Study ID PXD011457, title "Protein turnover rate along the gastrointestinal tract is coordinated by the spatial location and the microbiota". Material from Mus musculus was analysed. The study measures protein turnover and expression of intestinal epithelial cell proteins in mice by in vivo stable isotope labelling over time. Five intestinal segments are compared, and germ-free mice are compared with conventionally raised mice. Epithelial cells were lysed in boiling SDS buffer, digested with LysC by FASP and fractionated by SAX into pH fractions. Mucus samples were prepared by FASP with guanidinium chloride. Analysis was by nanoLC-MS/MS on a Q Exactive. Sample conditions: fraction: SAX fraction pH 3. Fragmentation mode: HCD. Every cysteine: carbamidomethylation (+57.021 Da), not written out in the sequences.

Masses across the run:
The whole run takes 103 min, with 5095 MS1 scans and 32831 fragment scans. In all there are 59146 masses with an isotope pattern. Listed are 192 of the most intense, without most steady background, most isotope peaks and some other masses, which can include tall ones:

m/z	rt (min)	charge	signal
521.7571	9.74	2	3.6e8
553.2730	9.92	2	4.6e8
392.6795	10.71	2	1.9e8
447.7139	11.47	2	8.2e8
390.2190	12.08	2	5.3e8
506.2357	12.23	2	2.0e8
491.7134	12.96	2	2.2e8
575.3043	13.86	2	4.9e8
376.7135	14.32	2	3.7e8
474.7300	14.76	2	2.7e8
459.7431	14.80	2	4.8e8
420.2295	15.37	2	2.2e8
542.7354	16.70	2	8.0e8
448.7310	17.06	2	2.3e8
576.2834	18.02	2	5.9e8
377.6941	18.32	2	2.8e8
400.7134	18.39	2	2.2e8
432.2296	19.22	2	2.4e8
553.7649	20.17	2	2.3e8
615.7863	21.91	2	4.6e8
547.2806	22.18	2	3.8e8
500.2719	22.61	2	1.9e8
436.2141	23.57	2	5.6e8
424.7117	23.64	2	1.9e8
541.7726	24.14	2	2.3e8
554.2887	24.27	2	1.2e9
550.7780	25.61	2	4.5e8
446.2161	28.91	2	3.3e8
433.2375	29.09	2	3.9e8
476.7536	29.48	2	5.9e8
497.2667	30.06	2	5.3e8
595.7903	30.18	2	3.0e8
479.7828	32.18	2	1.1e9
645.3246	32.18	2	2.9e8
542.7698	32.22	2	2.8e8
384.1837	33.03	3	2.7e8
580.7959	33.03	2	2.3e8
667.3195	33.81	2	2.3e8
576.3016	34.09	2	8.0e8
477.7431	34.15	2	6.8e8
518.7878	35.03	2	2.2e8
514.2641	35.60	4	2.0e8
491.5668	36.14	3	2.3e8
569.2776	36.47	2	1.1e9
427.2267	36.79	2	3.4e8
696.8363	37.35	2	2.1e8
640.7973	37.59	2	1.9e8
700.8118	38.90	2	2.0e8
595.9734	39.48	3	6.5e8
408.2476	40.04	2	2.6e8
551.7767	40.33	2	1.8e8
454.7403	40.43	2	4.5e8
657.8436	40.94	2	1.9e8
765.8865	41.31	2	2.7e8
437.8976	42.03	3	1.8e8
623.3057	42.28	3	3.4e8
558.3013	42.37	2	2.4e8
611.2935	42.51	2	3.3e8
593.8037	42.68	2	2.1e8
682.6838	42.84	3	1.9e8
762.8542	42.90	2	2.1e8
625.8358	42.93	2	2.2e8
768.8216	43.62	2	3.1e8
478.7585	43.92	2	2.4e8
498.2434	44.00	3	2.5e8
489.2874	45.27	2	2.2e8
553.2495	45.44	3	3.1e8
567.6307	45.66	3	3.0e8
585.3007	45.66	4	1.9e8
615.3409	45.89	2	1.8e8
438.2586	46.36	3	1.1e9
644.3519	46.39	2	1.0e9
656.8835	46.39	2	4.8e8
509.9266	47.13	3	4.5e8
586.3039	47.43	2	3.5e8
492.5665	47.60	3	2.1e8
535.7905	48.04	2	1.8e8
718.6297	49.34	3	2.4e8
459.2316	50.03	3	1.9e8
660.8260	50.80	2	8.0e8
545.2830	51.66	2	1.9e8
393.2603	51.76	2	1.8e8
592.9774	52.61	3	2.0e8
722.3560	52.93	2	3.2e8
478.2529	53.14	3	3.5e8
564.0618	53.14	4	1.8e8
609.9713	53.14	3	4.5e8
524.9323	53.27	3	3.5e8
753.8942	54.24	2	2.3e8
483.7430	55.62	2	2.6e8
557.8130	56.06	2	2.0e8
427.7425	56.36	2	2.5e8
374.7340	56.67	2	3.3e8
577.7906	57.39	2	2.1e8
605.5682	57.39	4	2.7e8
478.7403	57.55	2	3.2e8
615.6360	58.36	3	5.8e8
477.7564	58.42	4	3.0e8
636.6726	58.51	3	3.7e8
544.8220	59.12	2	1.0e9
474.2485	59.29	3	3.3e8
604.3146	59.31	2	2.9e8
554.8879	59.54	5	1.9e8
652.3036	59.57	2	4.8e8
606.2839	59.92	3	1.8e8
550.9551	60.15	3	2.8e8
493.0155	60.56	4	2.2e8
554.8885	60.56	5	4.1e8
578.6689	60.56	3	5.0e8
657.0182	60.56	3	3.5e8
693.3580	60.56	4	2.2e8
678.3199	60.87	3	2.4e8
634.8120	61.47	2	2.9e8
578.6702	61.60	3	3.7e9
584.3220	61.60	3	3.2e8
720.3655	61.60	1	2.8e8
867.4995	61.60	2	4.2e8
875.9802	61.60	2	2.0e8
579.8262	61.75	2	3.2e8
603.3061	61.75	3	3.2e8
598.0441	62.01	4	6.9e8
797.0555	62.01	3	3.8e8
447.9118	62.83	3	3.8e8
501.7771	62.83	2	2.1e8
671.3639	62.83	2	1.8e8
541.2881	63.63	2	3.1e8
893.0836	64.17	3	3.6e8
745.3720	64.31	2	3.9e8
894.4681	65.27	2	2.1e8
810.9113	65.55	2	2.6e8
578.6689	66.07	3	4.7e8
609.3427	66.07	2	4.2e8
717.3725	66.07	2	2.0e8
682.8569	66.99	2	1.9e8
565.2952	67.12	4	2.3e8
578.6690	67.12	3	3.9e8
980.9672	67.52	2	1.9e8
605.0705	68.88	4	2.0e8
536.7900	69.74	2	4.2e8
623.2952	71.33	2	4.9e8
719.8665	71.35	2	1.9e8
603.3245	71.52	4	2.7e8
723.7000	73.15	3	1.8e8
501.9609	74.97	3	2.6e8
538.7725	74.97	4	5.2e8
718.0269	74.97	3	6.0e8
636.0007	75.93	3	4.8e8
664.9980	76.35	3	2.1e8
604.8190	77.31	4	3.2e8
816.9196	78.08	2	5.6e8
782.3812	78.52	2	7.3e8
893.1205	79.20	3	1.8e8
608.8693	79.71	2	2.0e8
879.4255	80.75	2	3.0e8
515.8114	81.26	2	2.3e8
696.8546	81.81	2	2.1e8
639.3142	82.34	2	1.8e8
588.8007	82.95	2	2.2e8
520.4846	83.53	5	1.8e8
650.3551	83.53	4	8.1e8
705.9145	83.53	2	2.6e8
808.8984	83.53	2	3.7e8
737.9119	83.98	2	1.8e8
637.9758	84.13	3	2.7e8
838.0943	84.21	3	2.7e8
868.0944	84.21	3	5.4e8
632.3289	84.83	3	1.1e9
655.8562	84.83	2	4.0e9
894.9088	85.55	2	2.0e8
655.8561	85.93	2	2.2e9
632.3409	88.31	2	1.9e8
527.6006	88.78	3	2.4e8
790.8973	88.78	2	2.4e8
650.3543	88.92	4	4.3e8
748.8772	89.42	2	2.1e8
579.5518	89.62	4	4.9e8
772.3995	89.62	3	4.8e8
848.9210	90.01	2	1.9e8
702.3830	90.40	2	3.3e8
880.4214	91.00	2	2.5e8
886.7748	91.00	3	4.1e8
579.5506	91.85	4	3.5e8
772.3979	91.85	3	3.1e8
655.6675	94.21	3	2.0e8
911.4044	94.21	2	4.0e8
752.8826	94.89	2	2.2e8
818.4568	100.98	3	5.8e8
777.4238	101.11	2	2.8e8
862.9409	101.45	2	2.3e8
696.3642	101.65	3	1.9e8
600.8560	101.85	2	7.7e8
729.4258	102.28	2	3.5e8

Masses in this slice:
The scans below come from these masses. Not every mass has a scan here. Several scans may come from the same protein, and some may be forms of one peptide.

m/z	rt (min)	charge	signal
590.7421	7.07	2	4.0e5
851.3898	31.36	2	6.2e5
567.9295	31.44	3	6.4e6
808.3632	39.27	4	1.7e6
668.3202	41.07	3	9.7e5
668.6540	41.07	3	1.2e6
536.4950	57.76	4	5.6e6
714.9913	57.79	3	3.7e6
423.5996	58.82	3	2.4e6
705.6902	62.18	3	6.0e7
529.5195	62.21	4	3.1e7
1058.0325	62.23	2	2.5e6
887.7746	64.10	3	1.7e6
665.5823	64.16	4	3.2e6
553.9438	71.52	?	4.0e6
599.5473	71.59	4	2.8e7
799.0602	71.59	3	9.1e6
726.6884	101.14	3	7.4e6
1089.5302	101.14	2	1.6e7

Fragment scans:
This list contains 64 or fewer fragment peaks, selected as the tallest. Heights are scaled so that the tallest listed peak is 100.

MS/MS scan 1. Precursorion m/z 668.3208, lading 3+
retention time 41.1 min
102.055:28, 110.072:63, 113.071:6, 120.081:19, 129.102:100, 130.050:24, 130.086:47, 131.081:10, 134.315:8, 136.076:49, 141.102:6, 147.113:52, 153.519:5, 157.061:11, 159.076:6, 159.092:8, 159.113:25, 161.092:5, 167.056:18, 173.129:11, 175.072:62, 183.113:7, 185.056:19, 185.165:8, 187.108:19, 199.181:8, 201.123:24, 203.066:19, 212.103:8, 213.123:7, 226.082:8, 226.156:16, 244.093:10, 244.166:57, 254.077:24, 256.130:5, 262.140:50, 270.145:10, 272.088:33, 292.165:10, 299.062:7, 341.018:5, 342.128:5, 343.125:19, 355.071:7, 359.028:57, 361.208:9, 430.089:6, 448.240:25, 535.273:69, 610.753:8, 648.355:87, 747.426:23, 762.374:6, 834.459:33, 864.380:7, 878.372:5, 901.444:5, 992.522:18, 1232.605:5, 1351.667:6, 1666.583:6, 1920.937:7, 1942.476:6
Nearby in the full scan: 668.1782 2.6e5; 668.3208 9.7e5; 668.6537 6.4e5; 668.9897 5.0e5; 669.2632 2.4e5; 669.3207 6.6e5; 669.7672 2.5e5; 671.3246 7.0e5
Call: DSSAYKTEEGTSVLSSVDK 99%
From: Islet cell autoantigen 1 (Ica1, P97411)
Labelled peaks: 102.055 imm. E, 129.102 y1-H2O, 130.086 y1-NH3, 131.081 int. SA-CO, 136.076 imm. Y, 147.113 y1, 159.076 int. SA, 159.113 int. SV-CO, 173.129 int. LS-CO, 175.072 a2, 183.113 int. LS-H2O, 185.056 b2-H2O, 187.108 int. SV, 201.123 int. LS, 203.066 b2, 262.140 y2, 272.088 b3-H2O, 292.165 int. YK, 343.125 b4-H2O, 361.208 y3, 448.240 y4, 535.273 y5, 648.355 y6, 747.426 y7, 834.459 y8, 864.380 b8-H2O, 992.522 y10, 1232.605 y12-H2O, 1351.667 y13

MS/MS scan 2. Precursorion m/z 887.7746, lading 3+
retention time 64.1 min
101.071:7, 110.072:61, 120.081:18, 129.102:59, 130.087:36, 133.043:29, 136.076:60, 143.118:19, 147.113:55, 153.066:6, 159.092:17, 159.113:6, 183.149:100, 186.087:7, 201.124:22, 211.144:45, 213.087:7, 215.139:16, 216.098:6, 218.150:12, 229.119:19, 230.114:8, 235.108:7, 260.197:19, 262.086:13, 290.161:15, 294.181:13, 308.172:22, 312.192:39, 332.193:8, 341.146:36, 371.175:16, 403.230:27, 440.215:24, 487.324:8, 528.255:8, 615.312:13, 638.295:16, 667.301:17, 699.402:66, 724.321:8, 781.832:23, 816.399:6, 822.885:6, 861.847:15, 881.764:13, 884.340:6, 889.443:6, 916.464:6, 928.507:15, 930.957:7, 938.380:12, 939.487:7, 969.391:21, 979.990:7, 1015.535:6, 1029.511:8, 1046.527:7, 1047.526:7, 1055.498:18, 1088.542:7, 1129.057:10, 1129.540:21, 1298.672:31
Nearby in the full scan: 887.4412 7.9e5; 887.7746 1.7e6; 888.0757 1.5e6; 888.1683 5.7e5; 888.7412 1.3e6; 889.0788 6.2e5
Call: WIRENISEWRNCTIVSPDAGGAK via the M+2 peak 85%
From: Ribose-phosphate pyrophosphokinase 1 (Prps1, Q9D7G0)
Labelled peaks: 129.102 y1-H2O, 130.087 y1-NH3, 133.043 imm. C(cam), 147.113 y1, 159.092 imm. W, 201.124 y2-NH3, 218.150 y2, 332.193 y4, 403.230 y5, 615.312 y7, 816.399 y15 2+, 822.885 b12 2+, 1015.535 y11, 1129.057 b18 2+

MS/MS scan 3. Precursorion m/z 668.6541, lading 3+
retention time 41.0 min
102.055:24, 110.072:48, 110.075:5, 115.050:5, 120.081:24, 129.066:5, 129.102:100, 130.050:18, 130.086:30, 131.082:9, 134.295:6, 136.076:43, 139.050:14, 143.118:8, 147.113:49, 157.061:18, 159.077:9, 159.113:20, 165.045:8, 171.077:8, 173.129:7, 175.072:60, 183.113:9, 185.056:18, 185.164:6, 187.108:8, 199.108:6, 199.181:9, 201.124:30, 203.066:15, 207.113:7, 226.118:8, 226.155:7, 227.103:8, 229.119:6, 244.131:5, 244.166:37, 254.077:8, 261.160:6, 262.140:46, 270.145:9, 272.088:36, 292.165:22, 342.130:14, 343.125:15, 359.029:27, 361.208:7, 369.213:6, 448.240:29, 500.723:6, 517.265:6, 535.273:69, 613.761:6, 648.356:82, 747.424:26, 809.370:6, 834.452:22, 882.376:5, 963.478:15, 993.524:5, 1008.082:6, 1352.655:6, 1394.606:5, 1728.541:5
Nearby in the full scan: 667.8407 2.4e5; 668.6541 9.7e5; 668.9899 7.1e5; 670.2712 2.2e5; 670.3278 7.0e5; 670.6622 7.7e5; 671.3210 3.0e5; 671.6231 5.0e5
Call: DSSAYKTEEGTSVLSSVDK via the M+1 peak 99%
From: Islet cell autoantigen 1 (Ica1, P97411)
Labelled peaks: 102.055 imm. E, 129.102 y1-H2O, 130.086 y1-NH3, 131.082 int. SA-CO, 136.076 imm. Y, 147.113 y1, 159.077 int. SA, 159.113 int. SV-CO, 173.129 int. LS-CO, 175.072 a2, 183.113 int. LS-H2O, 185.056 b2-H2O, 187.108 int. SV, 201.124 int. LS, 203.066 b2, 244.131 y2-H2O, 262.140 y2, 272.088 b3-H2O, 292.165 int. YK, 343.125 b4-H2O, 361.208 y3, 448.240 y4, 517.265 y5-H2O, 535.273 y5, 648.356 y6, 747.424 y7, 834.452 y8, 882.376 b8

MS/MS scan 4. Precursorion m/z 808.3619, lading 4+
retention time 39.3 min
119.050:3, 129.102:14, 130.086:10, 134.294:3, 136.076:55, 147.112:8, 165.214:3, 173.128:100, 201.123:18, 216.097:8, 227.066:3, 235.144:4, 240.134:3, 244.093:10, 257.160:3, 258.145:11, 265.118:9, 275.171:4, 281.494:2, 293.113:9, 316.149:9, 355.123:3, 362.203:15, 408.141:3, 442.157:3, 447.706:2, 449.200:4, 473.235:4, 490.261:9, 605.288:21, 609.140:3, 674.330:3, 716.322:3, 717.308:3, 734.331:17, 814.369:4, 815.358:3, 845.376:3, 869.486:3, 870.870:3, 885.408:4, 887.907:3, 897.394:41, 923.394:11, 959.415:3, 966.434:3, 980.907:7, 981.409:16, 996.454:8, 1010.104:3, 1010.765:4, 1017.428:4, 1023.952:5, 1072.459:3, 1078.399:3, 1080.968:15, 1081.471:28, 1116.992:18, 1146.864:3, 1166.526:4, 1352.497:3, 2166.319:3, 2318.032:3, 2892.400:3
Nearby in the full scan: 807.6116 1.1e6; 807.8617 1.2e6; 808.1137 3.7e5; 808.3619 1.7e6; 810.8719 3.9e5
Call: SLDSEGTRAGEEDRGQ[+0.9840]LEDDAVYEDQSQK via the M+2 peak 90%
From: LIM domain only 7 (Lmo7, A0AAQ4VMW3)
Labelled peaks: 129.102 y1-H2O, 130.086 y1-NH3, 136.076 imm. Y, 147.112 y1, 173.128 a2, 201.123 b2, 216.097 int. QS, 244.093 int. DQ, 257.160 y2-H2O, 258.145 y2-NH3, 265.118 int. YE-CO, 275.171 y2, 293.113 int. YE, 316.149 b3, 362.203 y3, 408.141 int. YED, 449.200 y7 2+, 473.235 y4-NH3, 490.261 y4, 605.288 y5, 716.322 y6-H2O, 717.308 y6-NH3, 734.331 y6, 845.376 b16 2+, 897.394 y7, 966.434 b18 2+, 996.454 y8, 1010.104 y27 3+, 1023.952 b19 2+, 1072.459 b20-H2O 2+, 1081.471 b20 2+, 1166.526 b22 2+

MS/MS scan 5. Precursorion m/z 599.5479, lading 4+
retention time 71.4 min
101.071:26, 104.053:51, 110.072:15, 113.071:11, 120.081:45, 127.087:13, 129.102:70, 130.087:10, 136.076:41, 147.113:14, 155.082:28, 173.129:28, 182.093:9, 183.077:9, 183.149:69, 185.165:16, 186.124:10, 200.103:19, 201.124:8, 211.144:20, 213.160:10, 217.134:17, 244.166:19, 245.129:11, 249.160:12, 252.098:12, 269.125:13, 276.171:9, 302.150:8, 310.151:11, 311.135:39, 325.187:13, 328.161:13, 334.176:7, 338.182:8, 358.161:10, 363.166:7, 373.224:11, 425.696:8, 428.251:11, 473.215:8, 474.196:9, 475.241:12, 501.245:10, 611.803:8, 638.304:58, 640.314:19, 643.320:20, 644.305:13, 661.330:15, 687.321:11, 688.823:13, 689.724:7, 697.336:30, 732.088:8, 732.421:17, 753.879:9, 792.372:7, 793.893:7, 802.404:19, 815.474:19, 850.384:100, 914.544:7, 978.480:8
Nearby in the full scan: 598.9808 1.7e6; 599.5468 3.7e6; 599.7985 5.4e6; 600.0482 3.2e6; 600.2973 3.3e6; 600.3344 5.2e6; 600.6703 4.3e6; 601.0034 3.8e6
Call: QAQYLGMPINGPFKPDHYRY 99%
From: Adenosylhomocysteinase (Ahcy, P50247)
Labelled peaks: 101.071 a1, 104.053 imm. M, 110.072 imm. H, 120.081 imm. F, 127.087 int. GP-CO, 136.076 imm. Y, 155.082 int. GP, 182.093 b2-H2O, 183.077 b2-NH3, 183.149 int. PI-CO, 200.103 b2, 211.144 int. PI, 217.134 int. PF-CO, 245.129 int. PF, 269.125 int. NGP, 276.171 int. FK, 302.150 int. GPF, 310.151 b3-H2O, 311.135 b3-NH3, 325.187 int. PIN, 328.161 b3, 334.176 int. YLG, 338.182 y2, 363.166 int. AQY, 373.224 int. PFK, 425.696 y6 2+, 473.215 b4-H2O, 474.196 b4-NH3, 501.245 y3, 611.803 y9 2+, 638.304 y4, 640.314 y10 2+, 643.320 b6-H2O, 644.305 b6-NH3, 661.330 b6, 688.823 y11-NH3 2+, 697.336 y11 2+, 753.879 y12 2+, 792.372 b7, 793.893 y13-NH3 2+, 802.404 y13 2+, 850.384 y6, 978.480 y7

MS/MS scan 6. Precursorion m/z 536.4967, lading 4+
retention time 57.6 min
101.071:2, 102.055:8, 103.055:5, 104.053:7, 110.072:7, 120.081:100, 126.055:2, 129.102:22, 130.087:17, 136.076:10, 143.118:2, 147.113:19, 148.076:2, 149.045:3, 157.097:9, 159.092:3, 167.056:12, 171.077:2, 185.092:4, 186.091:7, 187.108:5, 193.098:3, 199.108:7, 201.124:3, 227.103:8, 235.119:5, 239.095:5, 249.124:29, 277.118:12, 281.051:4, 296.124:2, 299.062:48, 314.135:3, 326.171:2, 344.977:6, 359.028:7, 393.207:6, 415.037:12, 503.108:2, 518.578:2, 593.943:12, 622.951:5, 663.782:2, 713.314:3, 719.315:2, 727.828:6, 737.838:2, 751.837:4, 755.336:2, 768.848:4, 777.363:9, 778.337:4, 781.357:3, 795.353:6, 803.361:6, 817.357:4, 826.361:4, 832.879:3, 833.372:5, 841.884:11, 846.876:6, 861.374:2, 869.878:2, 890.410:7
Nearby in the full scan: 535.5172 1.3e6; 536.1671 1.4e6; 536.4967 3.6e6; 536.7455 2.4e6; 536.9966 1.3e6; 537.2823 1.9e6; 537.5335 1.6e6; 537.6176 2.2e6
Call: FESPEVAERACRMMNGMK 90%
From: Heterogeneous nuclear ribonucleoprotein M (Hnrnpm, Q9D0E1)
Labelled peaks: 102.055 imm. E, 104.053 imm. M, 120.081 imm. F, 129.102 y1-H2O, 130.087 y1-NH3, 147.113 y1, 157.097 int. SP-CO, 185.092 int. SP, 199.108 int. PE-CO, 227.103 int. PE, 249.124 a2, 277.118 b2, 296.124 int. ESP-H2O, 314.135 int. ESP, 326.171 int. PEV, 518.578 y13 3+, 593.943 y15 3+, 622.951 y16 3+, 719.315 y12-NH3 2+, 727.828 y12 2+, 768.848 y13-NH3 2+, 777.363 y13 2+, 832.879 y14-H2O 2+, 833.372 y14-NH3 2+, 841.884 y14 2+, 890.410 y15 2+

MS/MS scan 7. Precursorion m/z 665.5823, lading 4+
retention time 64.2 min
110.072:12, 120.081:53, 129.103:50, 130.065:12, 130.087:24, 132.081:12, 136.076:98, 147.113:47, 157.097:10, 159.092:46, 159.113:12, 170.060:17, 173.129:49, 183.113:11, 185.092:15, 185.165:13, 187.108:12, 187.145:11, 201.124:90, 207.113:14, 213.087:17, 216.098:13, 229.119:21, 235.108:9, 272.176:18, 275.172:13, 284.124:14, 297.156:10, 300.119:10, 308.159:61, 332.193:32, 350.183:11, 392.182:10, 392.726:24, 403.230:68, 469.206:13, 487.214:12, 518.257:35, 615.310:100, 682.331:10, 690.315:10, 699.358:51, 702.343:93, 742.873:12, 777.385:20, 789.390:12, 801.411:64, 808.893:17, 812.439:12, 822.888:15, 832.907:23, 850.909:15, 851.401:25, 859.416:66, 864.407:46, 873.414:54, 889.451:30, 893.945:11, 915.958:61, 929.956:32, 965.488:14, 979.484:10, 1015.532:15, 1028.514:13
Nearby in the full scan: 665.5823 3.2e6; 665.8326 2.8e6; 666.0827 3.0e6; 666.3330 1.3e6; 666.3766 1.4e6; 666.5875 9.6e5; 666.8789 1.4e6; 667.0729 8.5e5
Call: WIRENISEWRNCTIVSPDAGGAK 99%
From: Ribose-phosphate pyrophosphokinase 1 (Prps1, Q9D7G0)
Labelled peaks: 129.103 y1-H2O, 130.087 y1-NH3, 147.113 y1, 157.097 int. SP-CO, 159.092 imm. W, 159.113 int. VS-CO, 185.092 int. SP, 187.108 int. VS, 201.124 y2-NH3, 213.087 int. PD, 272.176 a2, 275.172 y3, 284.124 int. PDA, 300.119 int. SPD, 308.159 y7 2+, 332.193 y4, 350.183 b5 2+, 403.230 y5, 469.206 int. PDAGGA, 518.257 y6, 615.310 y7, 699.358 b5, 702.343 y8, 742.873 b11 2+, 801.411 y9, 812.439 b6, 822.888 b12 2+, 864.407 b13-H2O 2+, 873.414 b13 2+, 929.956 b14 2+, 979.484 b15 2+, 1028.514 b8

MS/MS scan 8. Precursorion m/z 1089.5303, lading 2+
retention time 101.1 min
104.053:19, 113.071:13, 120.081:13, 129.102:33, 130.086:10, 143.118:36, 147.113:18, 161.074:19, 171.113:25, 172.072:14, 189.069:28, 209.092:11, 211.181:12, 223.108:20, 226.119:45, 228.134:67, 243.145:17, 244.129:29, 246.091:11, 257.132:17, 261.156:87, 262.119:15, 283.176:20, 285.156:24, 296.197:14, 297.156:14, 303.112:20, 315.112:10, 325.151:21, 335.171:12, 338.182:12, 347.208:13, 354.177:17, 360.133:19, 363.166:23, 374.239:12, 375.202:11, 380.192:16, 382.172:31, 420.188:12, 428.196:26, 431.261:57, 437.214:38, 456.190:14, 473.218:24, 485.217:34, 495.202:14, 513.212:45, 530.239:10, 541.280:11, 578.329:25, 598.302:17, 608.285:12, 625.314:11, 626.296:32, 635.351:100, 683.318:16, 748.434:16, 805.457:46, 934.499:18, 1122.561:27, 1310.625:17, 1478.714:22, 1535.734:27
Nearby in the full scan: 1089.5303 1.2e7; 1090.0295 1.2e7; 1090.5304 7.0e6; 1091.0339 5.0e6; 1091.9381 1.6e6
Call: GIGMGNLGPAGMGMEGIGFGINK 98%
From: Heterogeneous nuclear ribonucleoprotein M (Hnrnpm, Q9D0E1)
Labelled peaks: 104.053 imm. M, 120.081 imm. F, 129.102 y1-H2O, 130.086 y1-NH3, 143.118 a2, 147.113 y1, 161.074 int. GM-CO, 171.113 b2, 172.072 int. GN, 189.069 int. GM, 226.119 int. GPA, 228.134 b3, 243.145 y2-H2O, 244.129 y2-NH3, 246.091 int. GMG, 261.156 y2, 262.119 int. GFG, 285.156 int. GNL, 303.112 int. MGN, 360.133 int. GMGN, 374.239 y3, 375.202 int. GIGF, 431.261 y4, 513.212 b6-NH3, 530.239 b6, 578.329 y5, 625.314 b7-H2O, 626.296 b7-NH3, 635.351 y6, 683.318 b8-NH3, 748.434 y7, 805.457 y8, 934.499 y9, 1122.561 y11, 1310.625 y13, 1478.714 y15, 1535.734 y16

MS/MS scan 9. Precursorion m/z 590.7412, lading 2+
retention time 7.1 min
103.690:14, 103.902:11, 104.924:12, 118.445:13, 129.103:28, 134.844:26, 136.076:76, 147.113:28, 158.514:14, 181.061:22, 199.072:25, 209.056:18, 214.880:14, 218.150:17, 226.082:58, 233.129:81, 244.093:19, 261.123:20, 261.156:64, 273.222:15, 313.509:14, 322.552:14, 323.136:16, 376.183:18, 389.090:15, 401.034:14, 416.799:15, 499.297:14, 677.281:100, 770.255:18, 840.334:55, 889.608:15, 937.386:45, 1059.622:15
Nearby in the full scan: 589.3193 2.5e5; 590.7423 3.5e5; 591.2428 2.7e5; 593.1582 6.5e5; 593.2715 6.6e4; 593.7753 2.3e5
Call: ENPYGEDDNK 99%
From: Integrator complex subunit 14 (Ints14, Q8R3P6)
Labelled peaks: 129.103 y1-H2O, 136.076 imm. Y, 147.113 y1, 226.082 b2-H2O, 233.129 int. PY-CO, 244.093 b2, 261.123 int. PY, 261.156 y2, 323.136 b3-H2O, 376.183 y3, 677.281 y6, 840.334 y7, 937.386 y8

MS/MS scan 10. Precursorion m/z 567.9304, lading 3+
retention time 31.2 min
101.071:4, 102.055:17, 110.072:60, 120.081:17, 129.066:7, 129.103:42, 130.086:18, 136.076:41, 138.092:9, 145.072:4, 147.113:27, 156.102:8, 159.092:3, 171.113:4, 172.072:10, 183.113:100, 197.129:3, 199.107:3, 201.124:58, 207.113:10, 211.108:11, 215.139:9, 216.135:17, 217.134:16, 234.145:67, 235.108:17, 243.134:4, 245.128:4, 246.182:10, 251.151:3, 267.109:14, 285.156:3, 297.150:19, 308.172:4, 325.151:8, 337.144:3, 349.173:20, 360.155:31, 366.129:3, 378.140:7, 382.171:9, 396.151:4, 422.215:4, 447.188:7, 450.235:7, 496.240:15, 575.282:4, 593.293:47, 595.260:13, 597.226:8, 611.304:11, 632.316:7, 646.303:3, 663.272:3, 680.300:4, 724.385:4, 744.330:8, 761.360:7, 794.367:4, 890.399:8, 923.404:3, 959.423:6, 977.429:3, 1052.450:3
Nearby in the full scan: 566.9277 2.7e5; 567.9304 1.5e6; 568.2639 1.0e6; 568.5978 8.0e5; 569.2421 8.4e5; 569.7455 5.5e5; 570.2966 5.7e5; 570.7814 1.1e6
Call: EVNGIHEESNPFDSK 99%
From: LIM domain only 7 (Lmo7, A0AAQ4VMW3)
Labelled peaks: 102.055 a1, 110.072 imm. H, 120.081 imm. F, 129.103 y1-H2O, 130.086 y1-NH3, 147.113 y1, 171.113 int. GI, 172.072 int. NG, 201.124 a2, 211.108 b2-H2O, 216.135 y2-H2O, 217.134 int. PF-CO, 234.145 y2, 245.128 int. PF, 251.151 int. IH, 267.109 int. HE, 285.156 int. NGI, 297.150 y5 2+, 308.172 int. GIH, 325.151 b3-H2O, 349.173 y3, 360.155 int. PFD, 378.140 int. HEE-H2O, 382.171 b4-H2O, 396.151 int. HEE, 422.215 int. NGIH, 447.188 int. PFDS, 496.240 y4, 575.282 y5-H2O, 593.293 y5, 595.260 y10 2+, 632.316 b6-H2O, 761.360 b7-H2O, 794.367 y7, 890.399 b8-H2O, 923.404 y8, 977.429 b9-H2O, 1052.450 y9

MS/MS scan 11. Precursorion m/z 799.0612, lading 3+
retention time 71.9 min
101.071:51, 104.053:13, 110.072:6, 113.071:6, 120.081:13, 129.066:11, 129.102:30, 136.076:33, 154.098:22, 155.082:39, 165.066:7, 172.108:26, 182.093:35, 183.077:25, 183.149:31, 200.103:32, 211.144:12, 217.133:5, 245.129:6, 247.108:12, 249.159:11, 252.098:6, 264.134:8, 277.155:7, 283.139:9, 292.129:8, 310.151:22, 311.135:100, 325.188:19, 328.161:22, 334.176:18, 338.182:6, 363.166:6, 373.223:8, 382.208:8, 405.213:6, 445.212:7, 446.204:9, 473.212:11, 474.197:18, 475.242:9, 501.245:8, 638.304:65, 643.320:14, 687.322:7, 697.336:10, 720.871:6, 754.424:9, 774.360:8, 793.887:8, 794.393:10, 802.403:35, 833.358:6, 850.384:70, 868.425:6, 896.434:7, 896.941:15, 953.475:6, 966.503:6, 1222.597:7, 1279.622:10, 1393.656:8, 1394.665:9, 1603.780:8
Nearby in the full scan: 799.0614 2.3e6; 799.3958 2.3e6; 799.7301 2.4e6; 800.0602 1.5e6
The same neutral mass as scan 5, in a different charge state. Recurring here: scan 5's b2, b3, y2, y3, y4, y6, y11 2+ and y13 2+.
Call: QAQYLGMPINGPFKPDHYRY 99%
From: Adenosylhomocysteinase (Ahcy, P50247)
Labelled peaks: 101.071 a1, 104.053 imm. M, 110.072 imm. H, 120.081 imm. F, 136.076 imm. Y, 155.082 int. GP, 172.108 a2, 182.093 b2-H2O, 183.077 b2-NH3, 183.149 int. PI-CO, 200.103 b2, 211.144 int. PI, 217.133 int. PF-CO, 245.129 int. PF, 249.159 int. YL-CO, 264.134 int. QY-CO, 277.155 int. YL, 292.129 int. QY, 310.151 b3-H2O, 311.135 b3-NH3, 325.188 int. PIN, 328.161 b3, 334.176 int. YLG, 338.182 y2, 363.166 int. AQY, 373.223 int. PFK, 382.208 int. PING, 405.213 int. QYL, 473.212 b4-H2O, 474.197 b4-NH3, 501.245 y3, 638.304 y4, 643.320 b6-H2O, 697.336 y11 2+, 774.360 b7-H2O, 793.887 y13-NH3 2+, 794.393 y13-NH3 2+ isotope, 802.403 y13 2+, 833.358 y6-NH3, 850.384 y6, 896.434 y15 2+, 896.941 y15 2+ isotope, 1222.597 y9, 1279.622 y10, 1393.656 y11, 1394.665 y11 isotope

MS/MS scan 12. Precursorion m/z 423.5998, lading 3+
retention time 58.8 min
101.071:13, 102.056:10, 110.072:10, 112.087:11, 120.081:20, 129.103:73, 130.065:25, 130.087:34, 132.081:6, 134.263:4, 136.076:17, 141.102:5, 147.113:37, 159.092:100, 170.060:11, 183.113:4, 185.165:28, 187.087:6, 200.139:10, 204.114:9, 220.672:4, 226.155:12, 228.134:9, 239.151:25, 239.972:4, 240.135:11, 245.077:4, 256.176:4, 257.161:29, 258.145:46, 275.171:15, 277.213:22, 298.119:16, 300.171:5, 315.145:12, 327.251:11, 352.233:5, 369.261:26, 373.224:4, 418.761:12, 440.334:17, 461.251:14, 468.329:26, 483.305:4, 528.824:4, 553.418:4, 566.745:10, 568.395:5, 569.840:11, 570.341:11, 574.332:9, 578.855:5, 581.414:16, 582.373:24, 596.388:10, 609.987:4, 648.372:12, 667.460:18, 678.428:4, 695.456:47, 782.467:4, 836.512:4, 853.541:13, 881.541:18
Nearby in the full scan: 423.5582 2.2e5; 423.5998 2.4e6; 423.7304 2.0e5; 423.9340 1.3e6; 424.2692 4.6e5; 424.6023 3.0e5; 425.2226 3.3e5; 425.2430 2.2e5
Call: IVRVLNLWQK 99%
From: SR-related and CTD-associated factor 4 (Scaf4, Q7TSH6) (or a close relative)
Labelled peaks: 101.071 imm. Q, 112.087 imm. R-NH3, 129.103 y1-H2O, 130.087 y1-NH3, 147.113 y1, 159.092 imm. W, 185.165 a2, 200.139 int. LN-CO, 226.155 b4-NH3 2+, 228.134 int. LN, 256.176 int. VR, 257.161 y2-H2O, 258.145 y2-NH3, 275.171 y2, 300.171 int. LW, 315.145 int. WQ, 352.233 b3-NH3, 369.261 b3, 440.334 a4, 461.251 y3, 468.329 b4, 483.305 int. RVLN, 528.824 y8 2+, 553.418 a5, 569.840 y9-NH3 2+, 570.341 y9-NH3 2+ isotope, 574.332 y4, 581.414 b5, 667.460 a6, 678.428 b6-NH3, 695.456 b6

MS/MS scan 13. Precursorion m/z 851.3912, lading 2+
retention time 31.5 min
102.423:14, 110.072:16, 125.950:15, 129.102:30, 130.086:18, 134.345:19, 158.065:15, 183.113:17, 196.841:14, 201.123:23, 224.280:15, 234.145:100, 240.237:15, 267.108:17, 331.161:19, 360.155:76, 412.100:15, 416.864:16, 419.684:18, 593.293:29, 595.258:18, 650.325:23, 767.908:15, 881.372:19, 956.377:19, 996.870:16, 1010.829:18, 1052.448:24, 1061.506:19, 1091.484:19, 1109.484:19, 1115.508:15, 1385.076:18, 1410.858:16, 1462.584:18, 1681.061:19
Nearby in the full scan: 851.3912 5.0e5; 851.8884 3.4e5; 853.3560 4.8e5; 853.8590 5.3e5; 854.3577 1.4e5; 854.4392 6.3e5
The same neutral mass as scan 10, at another charge and at about the same time. Shared peaks include that scan's y2, y5, y9 and y10 2+.
Call: EVNGIHEESNPFDSK 90%
From: LIM domain only 7 (Lmo7, A0AAQ4VMW3)
Labelled peaks: 110.072 imm. H, 129.102 y1-H2O, 130.086 y1-NH3, 201.123 a2, 234.145 y2, 331.161 y3-H2O, 360.155 int. PFD, 593.293 y5, 595.258 y10 2+, 650.325 b6, 1052.448 y9, 1091.484 b10-H2O, 1109.484 b10

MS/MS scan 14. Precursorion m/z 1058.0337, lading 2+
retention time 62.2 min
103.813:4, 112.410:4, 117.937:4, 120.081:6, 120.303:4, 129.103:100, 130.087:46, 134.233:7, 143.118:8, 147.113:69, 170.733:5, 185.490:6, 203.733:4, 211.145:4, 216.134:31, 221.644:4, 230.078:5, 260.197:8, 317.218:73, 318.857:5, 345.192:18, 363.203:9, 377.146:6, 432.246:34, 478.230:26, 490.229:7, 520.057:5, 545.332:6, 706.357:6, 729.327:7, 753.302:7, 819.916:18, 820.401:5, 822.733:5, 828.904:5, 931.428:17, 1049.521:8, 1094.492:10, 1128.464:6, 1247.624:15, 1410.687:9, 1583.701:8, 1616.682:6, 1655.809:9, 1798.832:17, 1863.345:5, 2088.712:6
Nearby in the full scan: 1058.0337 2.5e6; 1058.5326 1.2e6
Call: SKFDNLYGCRESLIDGIK 99%
From: Adenosylhomocysteinase (Ahcy, P50247)
Labelled peaks: 120.081 imm. F, 129.103 y1-H2O, 130.087 y1-NH3, 147.113 y1, 216.134 b2, 230.078 int. DN, 260.197 y2, 317.218 y3, 345.192 b3-H2O, 363.203 b3, 377.146 int. FDN, 432.246 y4, 478.230 b4, 490.229 int. FDNL, 545.332 y5, 729.327 b12 2+, 1049.521 parent-NH3 2+, 1798.832 b15

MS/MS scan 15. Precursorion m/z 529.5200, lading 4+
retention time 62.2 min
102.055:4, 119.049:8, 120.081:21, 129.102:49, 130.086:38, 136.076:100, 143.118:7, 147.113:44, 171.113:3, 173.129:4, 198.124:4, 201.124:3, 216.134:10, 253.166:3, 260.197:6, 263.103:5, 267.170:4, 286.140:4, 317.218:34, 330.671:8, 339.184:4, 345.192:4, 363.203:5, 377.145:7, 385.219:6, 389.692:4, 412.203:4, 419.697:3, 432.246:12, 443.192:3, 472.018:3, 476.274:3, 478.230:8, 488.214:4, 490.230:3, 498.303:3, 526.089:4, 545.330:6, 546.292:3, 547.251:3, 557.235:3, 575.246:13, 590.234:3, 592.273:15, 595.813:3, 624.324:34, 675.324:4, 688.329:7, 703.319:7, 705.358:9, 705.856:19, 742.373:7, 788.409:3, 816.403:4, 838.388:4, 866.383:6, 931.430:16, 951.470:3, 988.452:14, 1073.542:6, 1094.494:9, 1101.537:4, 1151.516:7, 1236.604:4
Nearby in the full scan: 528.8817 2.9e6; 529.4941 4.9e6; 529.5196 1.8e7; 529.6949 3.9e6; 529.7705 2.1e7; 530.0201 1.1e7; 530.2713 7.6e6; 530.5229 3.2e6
The same neutral mass as scan 14, in a different charge state and at about the same time. Shared peaks include that scan's b2, b3, b4, y1, y2, y3, y4 and y5.
Call: SKFDNLYGCRESLIDGIK 99%
From: Adenosylhomocysteinase (Ahcy, P50247)
Labelled peaks: 102.055 imm. E, 120.081 imm. F, 129.102 y1-H2O, 130.086 y1-NH3, 136.076 imm. Y, 143.118 int. GI-CO, 147.113 y1, 171.113 int. GI, 173.129 int. SL-CO, 198.124 b2-H2O, 201.124 int. SL, 216.134 b2, 260.197 y2, 263.103 int. FD, 286.140 int. IDG, 317.218 y3, 345.192 b3-H2O, 363.203 b3, 377.145 int. FDN, 432.246 y4, 478.230 b4, 490.230 int. FDNL, 545.330 y5, 575.246 b5-NH3, 592.273 b5, 595.813 y10 2+, 624.324 y11 2+, 688.329 b6-NH3, 705.358 b6, 705.856 y12 2+

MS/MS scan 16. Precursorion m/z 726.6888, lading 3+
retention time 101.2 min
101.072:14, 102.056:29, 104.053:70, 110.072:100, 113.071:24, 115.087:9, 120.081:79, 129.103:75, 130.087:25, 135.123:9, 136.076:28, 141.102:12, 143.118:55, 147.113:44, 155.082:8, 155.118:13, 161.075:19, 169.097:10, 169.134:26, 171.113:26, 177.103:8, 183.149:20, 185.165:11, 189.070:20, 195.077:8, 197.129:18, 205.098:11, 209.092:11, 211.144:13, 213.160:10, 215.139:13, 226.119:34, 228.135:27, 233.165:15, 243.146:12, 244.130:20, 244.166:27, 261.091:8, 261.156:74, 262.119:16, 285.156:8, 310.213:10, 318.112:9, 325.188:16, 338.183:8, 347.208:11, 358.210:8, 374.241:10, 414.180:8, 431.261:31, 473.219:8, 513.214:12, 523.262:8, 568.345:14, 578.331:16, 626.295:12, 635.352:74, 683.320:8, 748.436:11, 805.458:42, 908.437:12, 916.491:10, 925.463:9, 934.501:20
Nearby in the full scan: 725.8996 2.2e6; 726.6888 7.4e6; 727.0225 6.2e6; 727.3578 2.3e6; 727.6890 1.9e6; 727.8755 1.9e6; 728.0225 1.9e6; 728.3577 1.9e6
The same neutral mass as scan 8, in a different charge state and at about the same time. Recurring here: scan 8's y2, y3, y4, y5, y6, y7, y8 and y9.
Call: GIGMGNLGPAGMGMEGIGFGINK 99%
From: Heterogeneous nuclear ribonucleoprotein M (Hnrnpm, Q9D0E1)
Labelled peaks: 102.056 imm. E, 104.053 imm. M, 120.081 imm. F, 129.103 y1-H2O, 130.087 y1-NH3, 141.102 int. PA-CO, 143.118 a2, 147.113 y1, 155.082 int. GP, 161.075 int. GM-CO, 169.097 int. PA, 171.113 b2, 177.103 int. GF-CO, 189.070 int. GM, 205.098 int. GF, 226.119 int. GPA, 228.135 b3, 243.146 y2-H2O, 244.130 y2-NH3, 261.091 int. ME, 261.156 y2, 262.119 int. GFG, 285.156 int. GNL, 318.112 int. GME, 374.241 y3, 414.180 int. PAGMG, 431.261 y4, 513.214 b6-NH3, 578.331 y5, 626.295 b7-NH3, 635.352 y6, 683.320 b8-NH3, 748.436 y7, 805.458 y8, 908.437 b11-NH3, 916.491 y9-H2O, 925.463 b11, 934.501 y9

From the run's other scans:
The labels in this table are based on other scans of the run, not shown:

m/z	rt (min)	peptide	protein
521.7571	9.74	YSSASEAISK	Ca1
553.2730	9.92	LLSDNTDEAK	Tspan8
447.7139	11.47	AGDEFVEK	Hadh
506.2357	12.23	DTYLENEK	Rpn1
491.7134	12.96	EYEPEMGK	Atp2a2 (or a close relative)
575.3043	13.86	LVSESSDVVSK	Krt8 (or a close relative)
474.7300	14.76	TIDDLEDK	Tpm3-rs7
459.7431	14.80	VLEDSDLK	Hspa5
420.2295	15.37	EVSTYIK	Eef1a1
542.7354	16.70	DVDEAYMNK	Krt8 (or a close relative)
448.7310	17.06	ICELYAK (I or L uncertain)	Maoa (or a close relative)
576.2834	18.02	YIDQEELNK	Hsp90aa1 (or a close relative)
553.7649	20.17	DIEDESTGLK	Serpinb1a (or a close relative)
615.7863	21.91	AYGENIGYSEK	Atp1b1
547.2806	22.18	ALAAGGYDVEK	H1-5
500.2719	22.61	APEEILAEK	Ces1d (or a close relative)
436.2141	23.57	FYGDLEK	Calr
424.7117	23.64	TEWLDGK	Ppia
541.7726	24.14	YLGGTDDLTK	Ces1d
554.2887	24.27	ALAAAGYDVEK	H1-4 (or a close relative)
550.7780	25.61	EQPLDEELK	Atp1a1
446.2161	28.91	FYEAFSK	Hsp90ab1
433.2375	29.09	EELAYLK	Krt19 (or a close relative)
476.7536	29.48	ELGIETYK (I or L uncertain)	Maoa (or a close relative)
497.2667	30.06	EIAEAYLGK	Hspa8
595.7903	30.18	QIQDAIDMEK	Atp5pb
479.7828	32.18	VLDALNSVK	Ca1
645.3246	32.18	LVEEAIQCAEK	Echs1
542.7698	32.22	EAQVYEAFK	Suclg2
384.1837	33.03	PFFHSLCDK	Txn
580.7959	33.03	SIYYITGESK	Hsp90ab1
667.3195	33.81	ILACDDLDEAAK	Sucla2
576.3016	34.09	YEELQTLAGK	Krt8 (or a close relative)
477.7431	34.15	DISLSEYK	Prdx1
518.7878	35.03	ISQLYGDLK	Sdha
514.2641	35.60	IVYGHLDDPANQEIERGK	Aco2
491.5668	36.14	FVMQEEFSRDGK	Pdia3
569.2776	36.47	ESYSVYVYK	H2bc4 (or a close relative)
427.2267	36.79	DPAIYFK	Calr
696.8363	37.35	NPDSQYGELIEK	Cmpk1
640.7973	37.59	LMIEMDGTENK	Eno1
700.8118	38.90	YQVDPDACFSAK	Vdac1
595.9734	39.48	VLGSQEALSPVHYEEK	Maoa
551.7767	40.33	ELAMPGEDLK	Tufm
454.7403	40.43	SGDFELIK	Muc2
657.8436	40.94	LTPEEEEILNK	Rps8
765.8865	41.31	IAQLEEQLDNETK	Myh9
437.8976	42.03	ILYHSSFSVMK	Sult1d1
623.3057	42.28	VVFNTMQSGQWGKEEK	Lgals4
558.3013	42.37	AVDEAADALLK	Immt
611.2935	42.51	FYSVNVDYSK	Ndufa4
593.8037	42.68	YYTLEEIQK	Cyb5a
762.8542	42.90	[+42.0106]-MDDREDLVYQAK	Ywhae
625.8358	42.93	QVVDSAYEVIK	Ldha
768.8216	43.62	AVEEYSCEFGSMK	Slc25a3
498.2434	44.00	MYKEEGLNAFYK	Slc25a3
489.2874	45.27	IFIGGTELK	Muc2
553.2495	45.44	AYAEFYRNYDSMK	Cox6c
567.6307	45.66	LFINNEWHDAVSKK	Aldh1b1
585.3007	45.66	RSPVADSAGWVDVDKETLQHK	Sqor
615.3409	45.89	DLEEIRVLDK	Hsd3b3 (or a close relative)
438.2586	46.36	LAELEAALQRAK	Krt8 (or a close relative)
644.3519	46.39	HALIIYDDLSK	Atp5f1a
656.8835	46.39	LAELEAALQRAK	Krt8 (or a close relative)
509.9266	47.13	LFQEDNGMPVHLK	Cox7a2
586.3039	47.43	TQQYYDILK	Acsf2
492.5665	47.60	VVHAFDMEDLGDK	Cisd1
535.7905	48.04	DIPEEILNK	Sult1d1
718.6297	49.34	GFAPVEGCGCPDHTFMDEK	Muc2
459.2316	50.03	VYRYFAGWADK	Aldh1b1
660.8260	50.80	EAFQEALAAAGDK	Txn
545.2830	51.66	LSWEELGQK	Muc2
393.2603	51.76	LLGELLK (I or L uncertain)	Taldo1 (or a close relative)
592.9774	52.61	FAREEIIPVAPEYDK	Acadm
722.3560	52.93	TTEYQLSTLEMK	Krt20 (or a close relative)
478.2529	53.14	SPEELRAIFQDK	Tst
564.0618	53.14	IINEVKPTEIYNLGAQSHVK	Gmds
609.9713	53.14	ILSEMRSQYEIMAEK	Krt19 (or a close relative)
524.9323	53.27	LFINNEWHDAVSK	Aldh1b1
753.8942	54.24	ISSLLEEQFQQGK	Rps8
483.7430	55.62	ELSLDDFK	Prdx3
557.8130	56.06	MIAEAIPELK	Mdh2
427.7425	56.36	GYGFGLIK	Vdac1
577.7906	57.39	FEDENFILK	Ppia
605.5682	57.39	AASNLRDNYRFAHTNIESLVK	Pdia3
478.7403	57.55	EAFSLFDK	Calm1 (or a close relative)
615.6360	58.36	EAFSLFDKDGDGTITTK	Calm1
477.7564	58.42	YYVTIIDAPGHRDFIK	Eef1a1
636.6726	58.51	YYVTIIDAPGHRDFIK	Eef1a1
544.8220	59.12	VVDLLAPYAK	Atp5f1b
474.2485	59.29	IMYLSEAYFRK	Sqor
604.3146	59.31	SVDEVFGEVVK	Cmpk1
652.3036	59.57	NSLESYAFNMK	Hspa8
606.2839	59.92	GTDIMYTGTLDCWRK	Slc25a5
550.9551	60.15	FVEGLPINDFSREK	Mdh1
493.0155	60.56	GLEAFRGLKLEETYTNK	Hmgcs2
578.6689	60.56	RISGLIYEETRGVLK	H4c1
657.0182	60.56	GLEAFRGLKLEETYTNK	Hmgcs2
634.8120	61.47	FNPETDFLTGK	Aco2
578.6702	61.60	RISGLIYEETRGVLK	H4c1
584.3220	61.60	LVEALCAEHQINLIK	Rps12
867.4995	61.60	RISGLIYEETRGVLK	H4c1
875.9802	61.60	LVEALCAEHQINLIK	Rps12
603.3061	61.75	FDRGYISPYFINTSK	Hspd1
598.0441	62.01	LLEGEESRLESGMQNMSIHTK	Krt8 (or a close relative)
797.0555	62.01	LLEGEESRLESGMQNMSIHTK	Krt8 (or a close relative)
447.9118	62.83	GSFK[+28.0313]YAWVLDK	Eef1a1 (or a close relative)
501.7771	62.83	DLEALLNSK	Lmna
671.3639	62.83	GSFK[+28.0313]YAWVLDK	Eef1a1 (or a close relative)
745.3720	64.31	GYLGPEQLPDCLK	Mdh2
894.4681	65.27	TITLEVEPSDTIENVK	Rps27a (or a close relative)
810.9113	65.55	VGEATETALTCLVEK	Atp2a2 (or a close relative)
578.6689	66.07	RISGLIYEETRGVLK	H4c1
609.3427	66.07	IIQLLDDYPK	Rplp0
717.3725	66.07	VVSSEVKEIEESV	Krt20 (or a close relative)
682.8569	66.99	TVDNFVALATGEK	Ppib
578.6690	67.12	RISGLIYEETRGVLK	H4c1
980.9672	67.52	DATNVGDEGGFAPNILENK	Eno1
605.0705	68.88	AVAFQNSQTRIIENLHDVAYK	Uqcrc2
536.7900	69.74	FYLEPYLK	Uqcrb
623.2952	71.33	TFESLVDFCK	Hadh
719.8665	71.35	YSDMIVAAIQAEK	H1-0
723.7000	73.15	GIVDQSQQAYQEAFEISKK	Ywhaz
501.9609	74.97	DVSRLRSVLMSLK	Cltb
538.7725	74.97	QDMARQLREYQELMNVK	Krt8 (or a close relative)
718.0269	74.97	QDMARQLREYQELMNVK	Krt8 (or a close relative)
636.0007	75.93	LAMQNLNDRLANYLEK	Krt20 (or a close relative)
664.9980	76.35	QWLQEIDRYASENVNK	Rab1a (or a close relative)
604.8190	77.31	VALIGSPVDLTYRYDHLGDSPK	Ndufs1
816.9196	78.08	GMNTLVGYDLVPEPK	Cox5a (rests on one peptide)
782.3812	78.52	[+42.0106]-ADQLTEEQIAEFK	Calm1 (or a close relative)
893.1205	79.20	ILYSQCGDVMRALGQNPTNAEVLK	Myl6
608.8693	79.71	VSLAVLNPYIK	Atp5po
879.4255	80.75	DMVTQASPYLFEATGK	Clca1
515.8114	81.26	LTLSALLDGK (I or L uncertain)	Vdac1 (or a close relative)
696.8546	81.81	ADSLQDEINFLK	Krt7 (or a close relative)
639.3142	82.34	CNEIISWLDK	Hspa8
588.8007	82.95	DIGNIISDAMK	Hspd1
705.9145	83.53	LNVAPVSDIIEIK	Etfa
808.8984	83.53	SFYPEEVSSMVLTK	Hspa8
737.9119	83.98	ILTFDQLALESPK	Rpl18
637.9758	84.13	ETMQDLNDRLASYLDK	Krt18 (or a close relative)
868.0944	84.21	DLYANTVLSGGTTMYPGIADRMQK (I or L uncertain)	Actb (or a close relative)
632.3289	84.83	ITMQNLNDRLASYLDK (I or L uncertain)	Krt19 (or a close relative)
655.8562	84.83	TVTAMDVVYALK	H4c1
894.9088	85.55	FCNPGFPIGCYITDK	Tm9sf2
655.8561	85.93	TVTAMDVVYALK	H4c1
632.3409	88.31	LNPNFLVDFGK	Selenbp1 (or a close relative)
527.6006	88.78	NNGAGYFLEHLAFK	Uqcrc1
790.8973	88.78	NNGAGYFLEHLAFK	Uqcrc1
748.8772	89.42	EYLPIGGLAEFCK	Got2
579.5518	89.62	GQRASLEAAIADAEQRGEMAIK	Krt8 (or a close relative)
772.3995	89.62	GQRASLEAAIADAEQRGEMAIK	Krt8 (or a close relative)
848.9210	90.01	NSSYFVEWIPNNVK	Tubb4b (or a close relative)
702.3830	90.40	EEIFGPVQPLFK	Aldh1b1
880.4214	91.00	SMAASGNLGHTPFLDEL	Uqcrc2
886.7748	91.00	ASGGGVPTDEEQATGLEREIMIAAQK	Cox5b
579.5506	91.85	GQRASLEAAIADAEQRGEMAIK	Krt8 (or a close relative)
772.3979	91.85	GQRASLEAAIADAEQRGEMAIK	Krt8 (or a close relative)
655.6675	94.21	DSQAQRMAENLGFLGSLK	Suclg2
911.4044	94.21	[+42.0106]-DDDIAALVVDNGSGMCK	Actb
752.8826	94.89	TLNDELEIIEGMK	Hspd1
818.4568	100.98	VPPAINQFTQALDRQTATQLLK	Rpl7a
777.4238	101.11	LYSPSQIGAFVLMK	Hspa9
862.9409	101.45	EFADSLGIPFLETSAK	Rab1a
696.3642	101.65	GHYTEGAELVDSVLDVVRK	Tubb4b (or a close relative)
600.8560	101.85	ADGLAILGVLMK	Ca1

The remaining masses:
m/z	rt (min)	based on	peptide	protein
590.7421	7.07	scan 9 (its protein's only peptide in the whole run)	ENPYGEDDNK	Ints14 (rests on one peptide)
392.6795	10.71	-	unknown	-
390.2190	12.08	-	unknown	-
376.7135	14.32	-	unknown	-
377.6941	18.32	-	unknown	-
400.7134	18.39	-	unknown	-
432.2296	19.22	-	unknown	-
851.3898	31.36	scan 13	EVNGIHEESNPFDSK	Lmo7
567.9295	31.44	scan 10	EVNGIHEESNPFDSK	Lmo7
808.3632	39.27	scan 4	SLDSEGTRAGEEDRGQ[+0.9840]LEDDAVYEDQSQK via the M+2 peak	Lmo7
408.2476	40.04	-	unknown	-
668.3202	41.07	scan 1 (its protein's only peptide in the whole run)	DSSAYKTEEGTSVLSSVDK	Ica1 (rests on one peptide)
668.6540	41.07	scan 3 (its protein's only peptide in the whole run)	DSSAYKTEEGTSVLSSVDK via the M+1 peak	Ica1 (rests on one peptide)
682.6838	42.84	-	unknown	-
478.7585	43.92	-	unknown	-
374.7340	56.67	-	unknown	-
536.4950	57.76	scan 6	FESPEVAERACRMMNGMK	Hnrnpm
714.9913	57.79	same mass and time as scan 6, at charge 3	FESPEVAERACRMMNGMK	Hnrnpm
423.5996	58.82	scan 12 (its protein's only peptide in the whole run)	IVRVLNLWQK	Scaf4 (or a close relative) (rests on one peptide)
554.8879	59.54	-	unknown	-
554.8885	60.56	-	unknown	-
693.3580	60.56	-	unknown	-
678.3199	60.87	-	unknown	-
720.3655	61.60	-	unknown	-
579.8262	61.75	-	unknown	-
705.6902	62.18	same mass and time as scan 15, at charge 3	SKFDNLYGCRESLIDGIK	Ahcy
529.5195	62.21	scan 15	SKFDNLYGCRESLIDGIK	Ahcy
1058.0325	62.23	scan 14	SKFDNLYGCRESLIDGIK	Ahcy
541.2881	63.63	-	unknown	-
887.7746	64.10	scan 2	WIRENISEWRNCTIVSPDAGGAK via the M+2 peak	Prps1
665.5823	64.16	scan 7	WIRENISEWRNCTIVSPDAGGAK	Prps1
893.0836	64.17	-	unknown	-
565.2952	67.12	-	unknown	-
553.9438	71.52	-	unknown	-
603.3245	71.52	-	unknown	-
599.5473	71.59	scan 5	QAQYLGMPINGPFKPDHYRY	Ahcy
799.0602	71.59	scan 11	QAQYLGMPINGPFKPDHYRY	Ahcy
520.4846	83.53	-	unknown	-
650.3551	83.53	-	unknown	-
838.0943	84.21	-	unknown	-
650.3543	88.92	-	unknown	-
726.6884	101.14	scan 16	GIGMGNLGPAGMGMEGIGFGINK	Hnrnpm
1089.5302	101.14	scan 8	GIGMGNLGPAGMGMEGIGFGINK	Hnrnpm
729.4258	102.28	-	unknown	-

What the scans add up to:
- Scans 4, 10 and 13: 2 peptides of LIM domain only 7 (Lmo7, A0AAQ4VMW3). These scans cover residues 1163-1177 and 1317-1345 of its 1713 residues.
- Scans 5, 11, 14 and 15: 2 peptides of Adenosylhomocysteinase (Ahcy, P50247). These scans cover residues 187-204 and 413-432 of its 432 residues.
- Scans 6, 8 and 16: 2 peptides of Heterogeneous nuclear ribonucleoprotein M (Hnrnpm, Q9D0E1). These scans cover residues 322-344 and 698-715 of its 729 residues.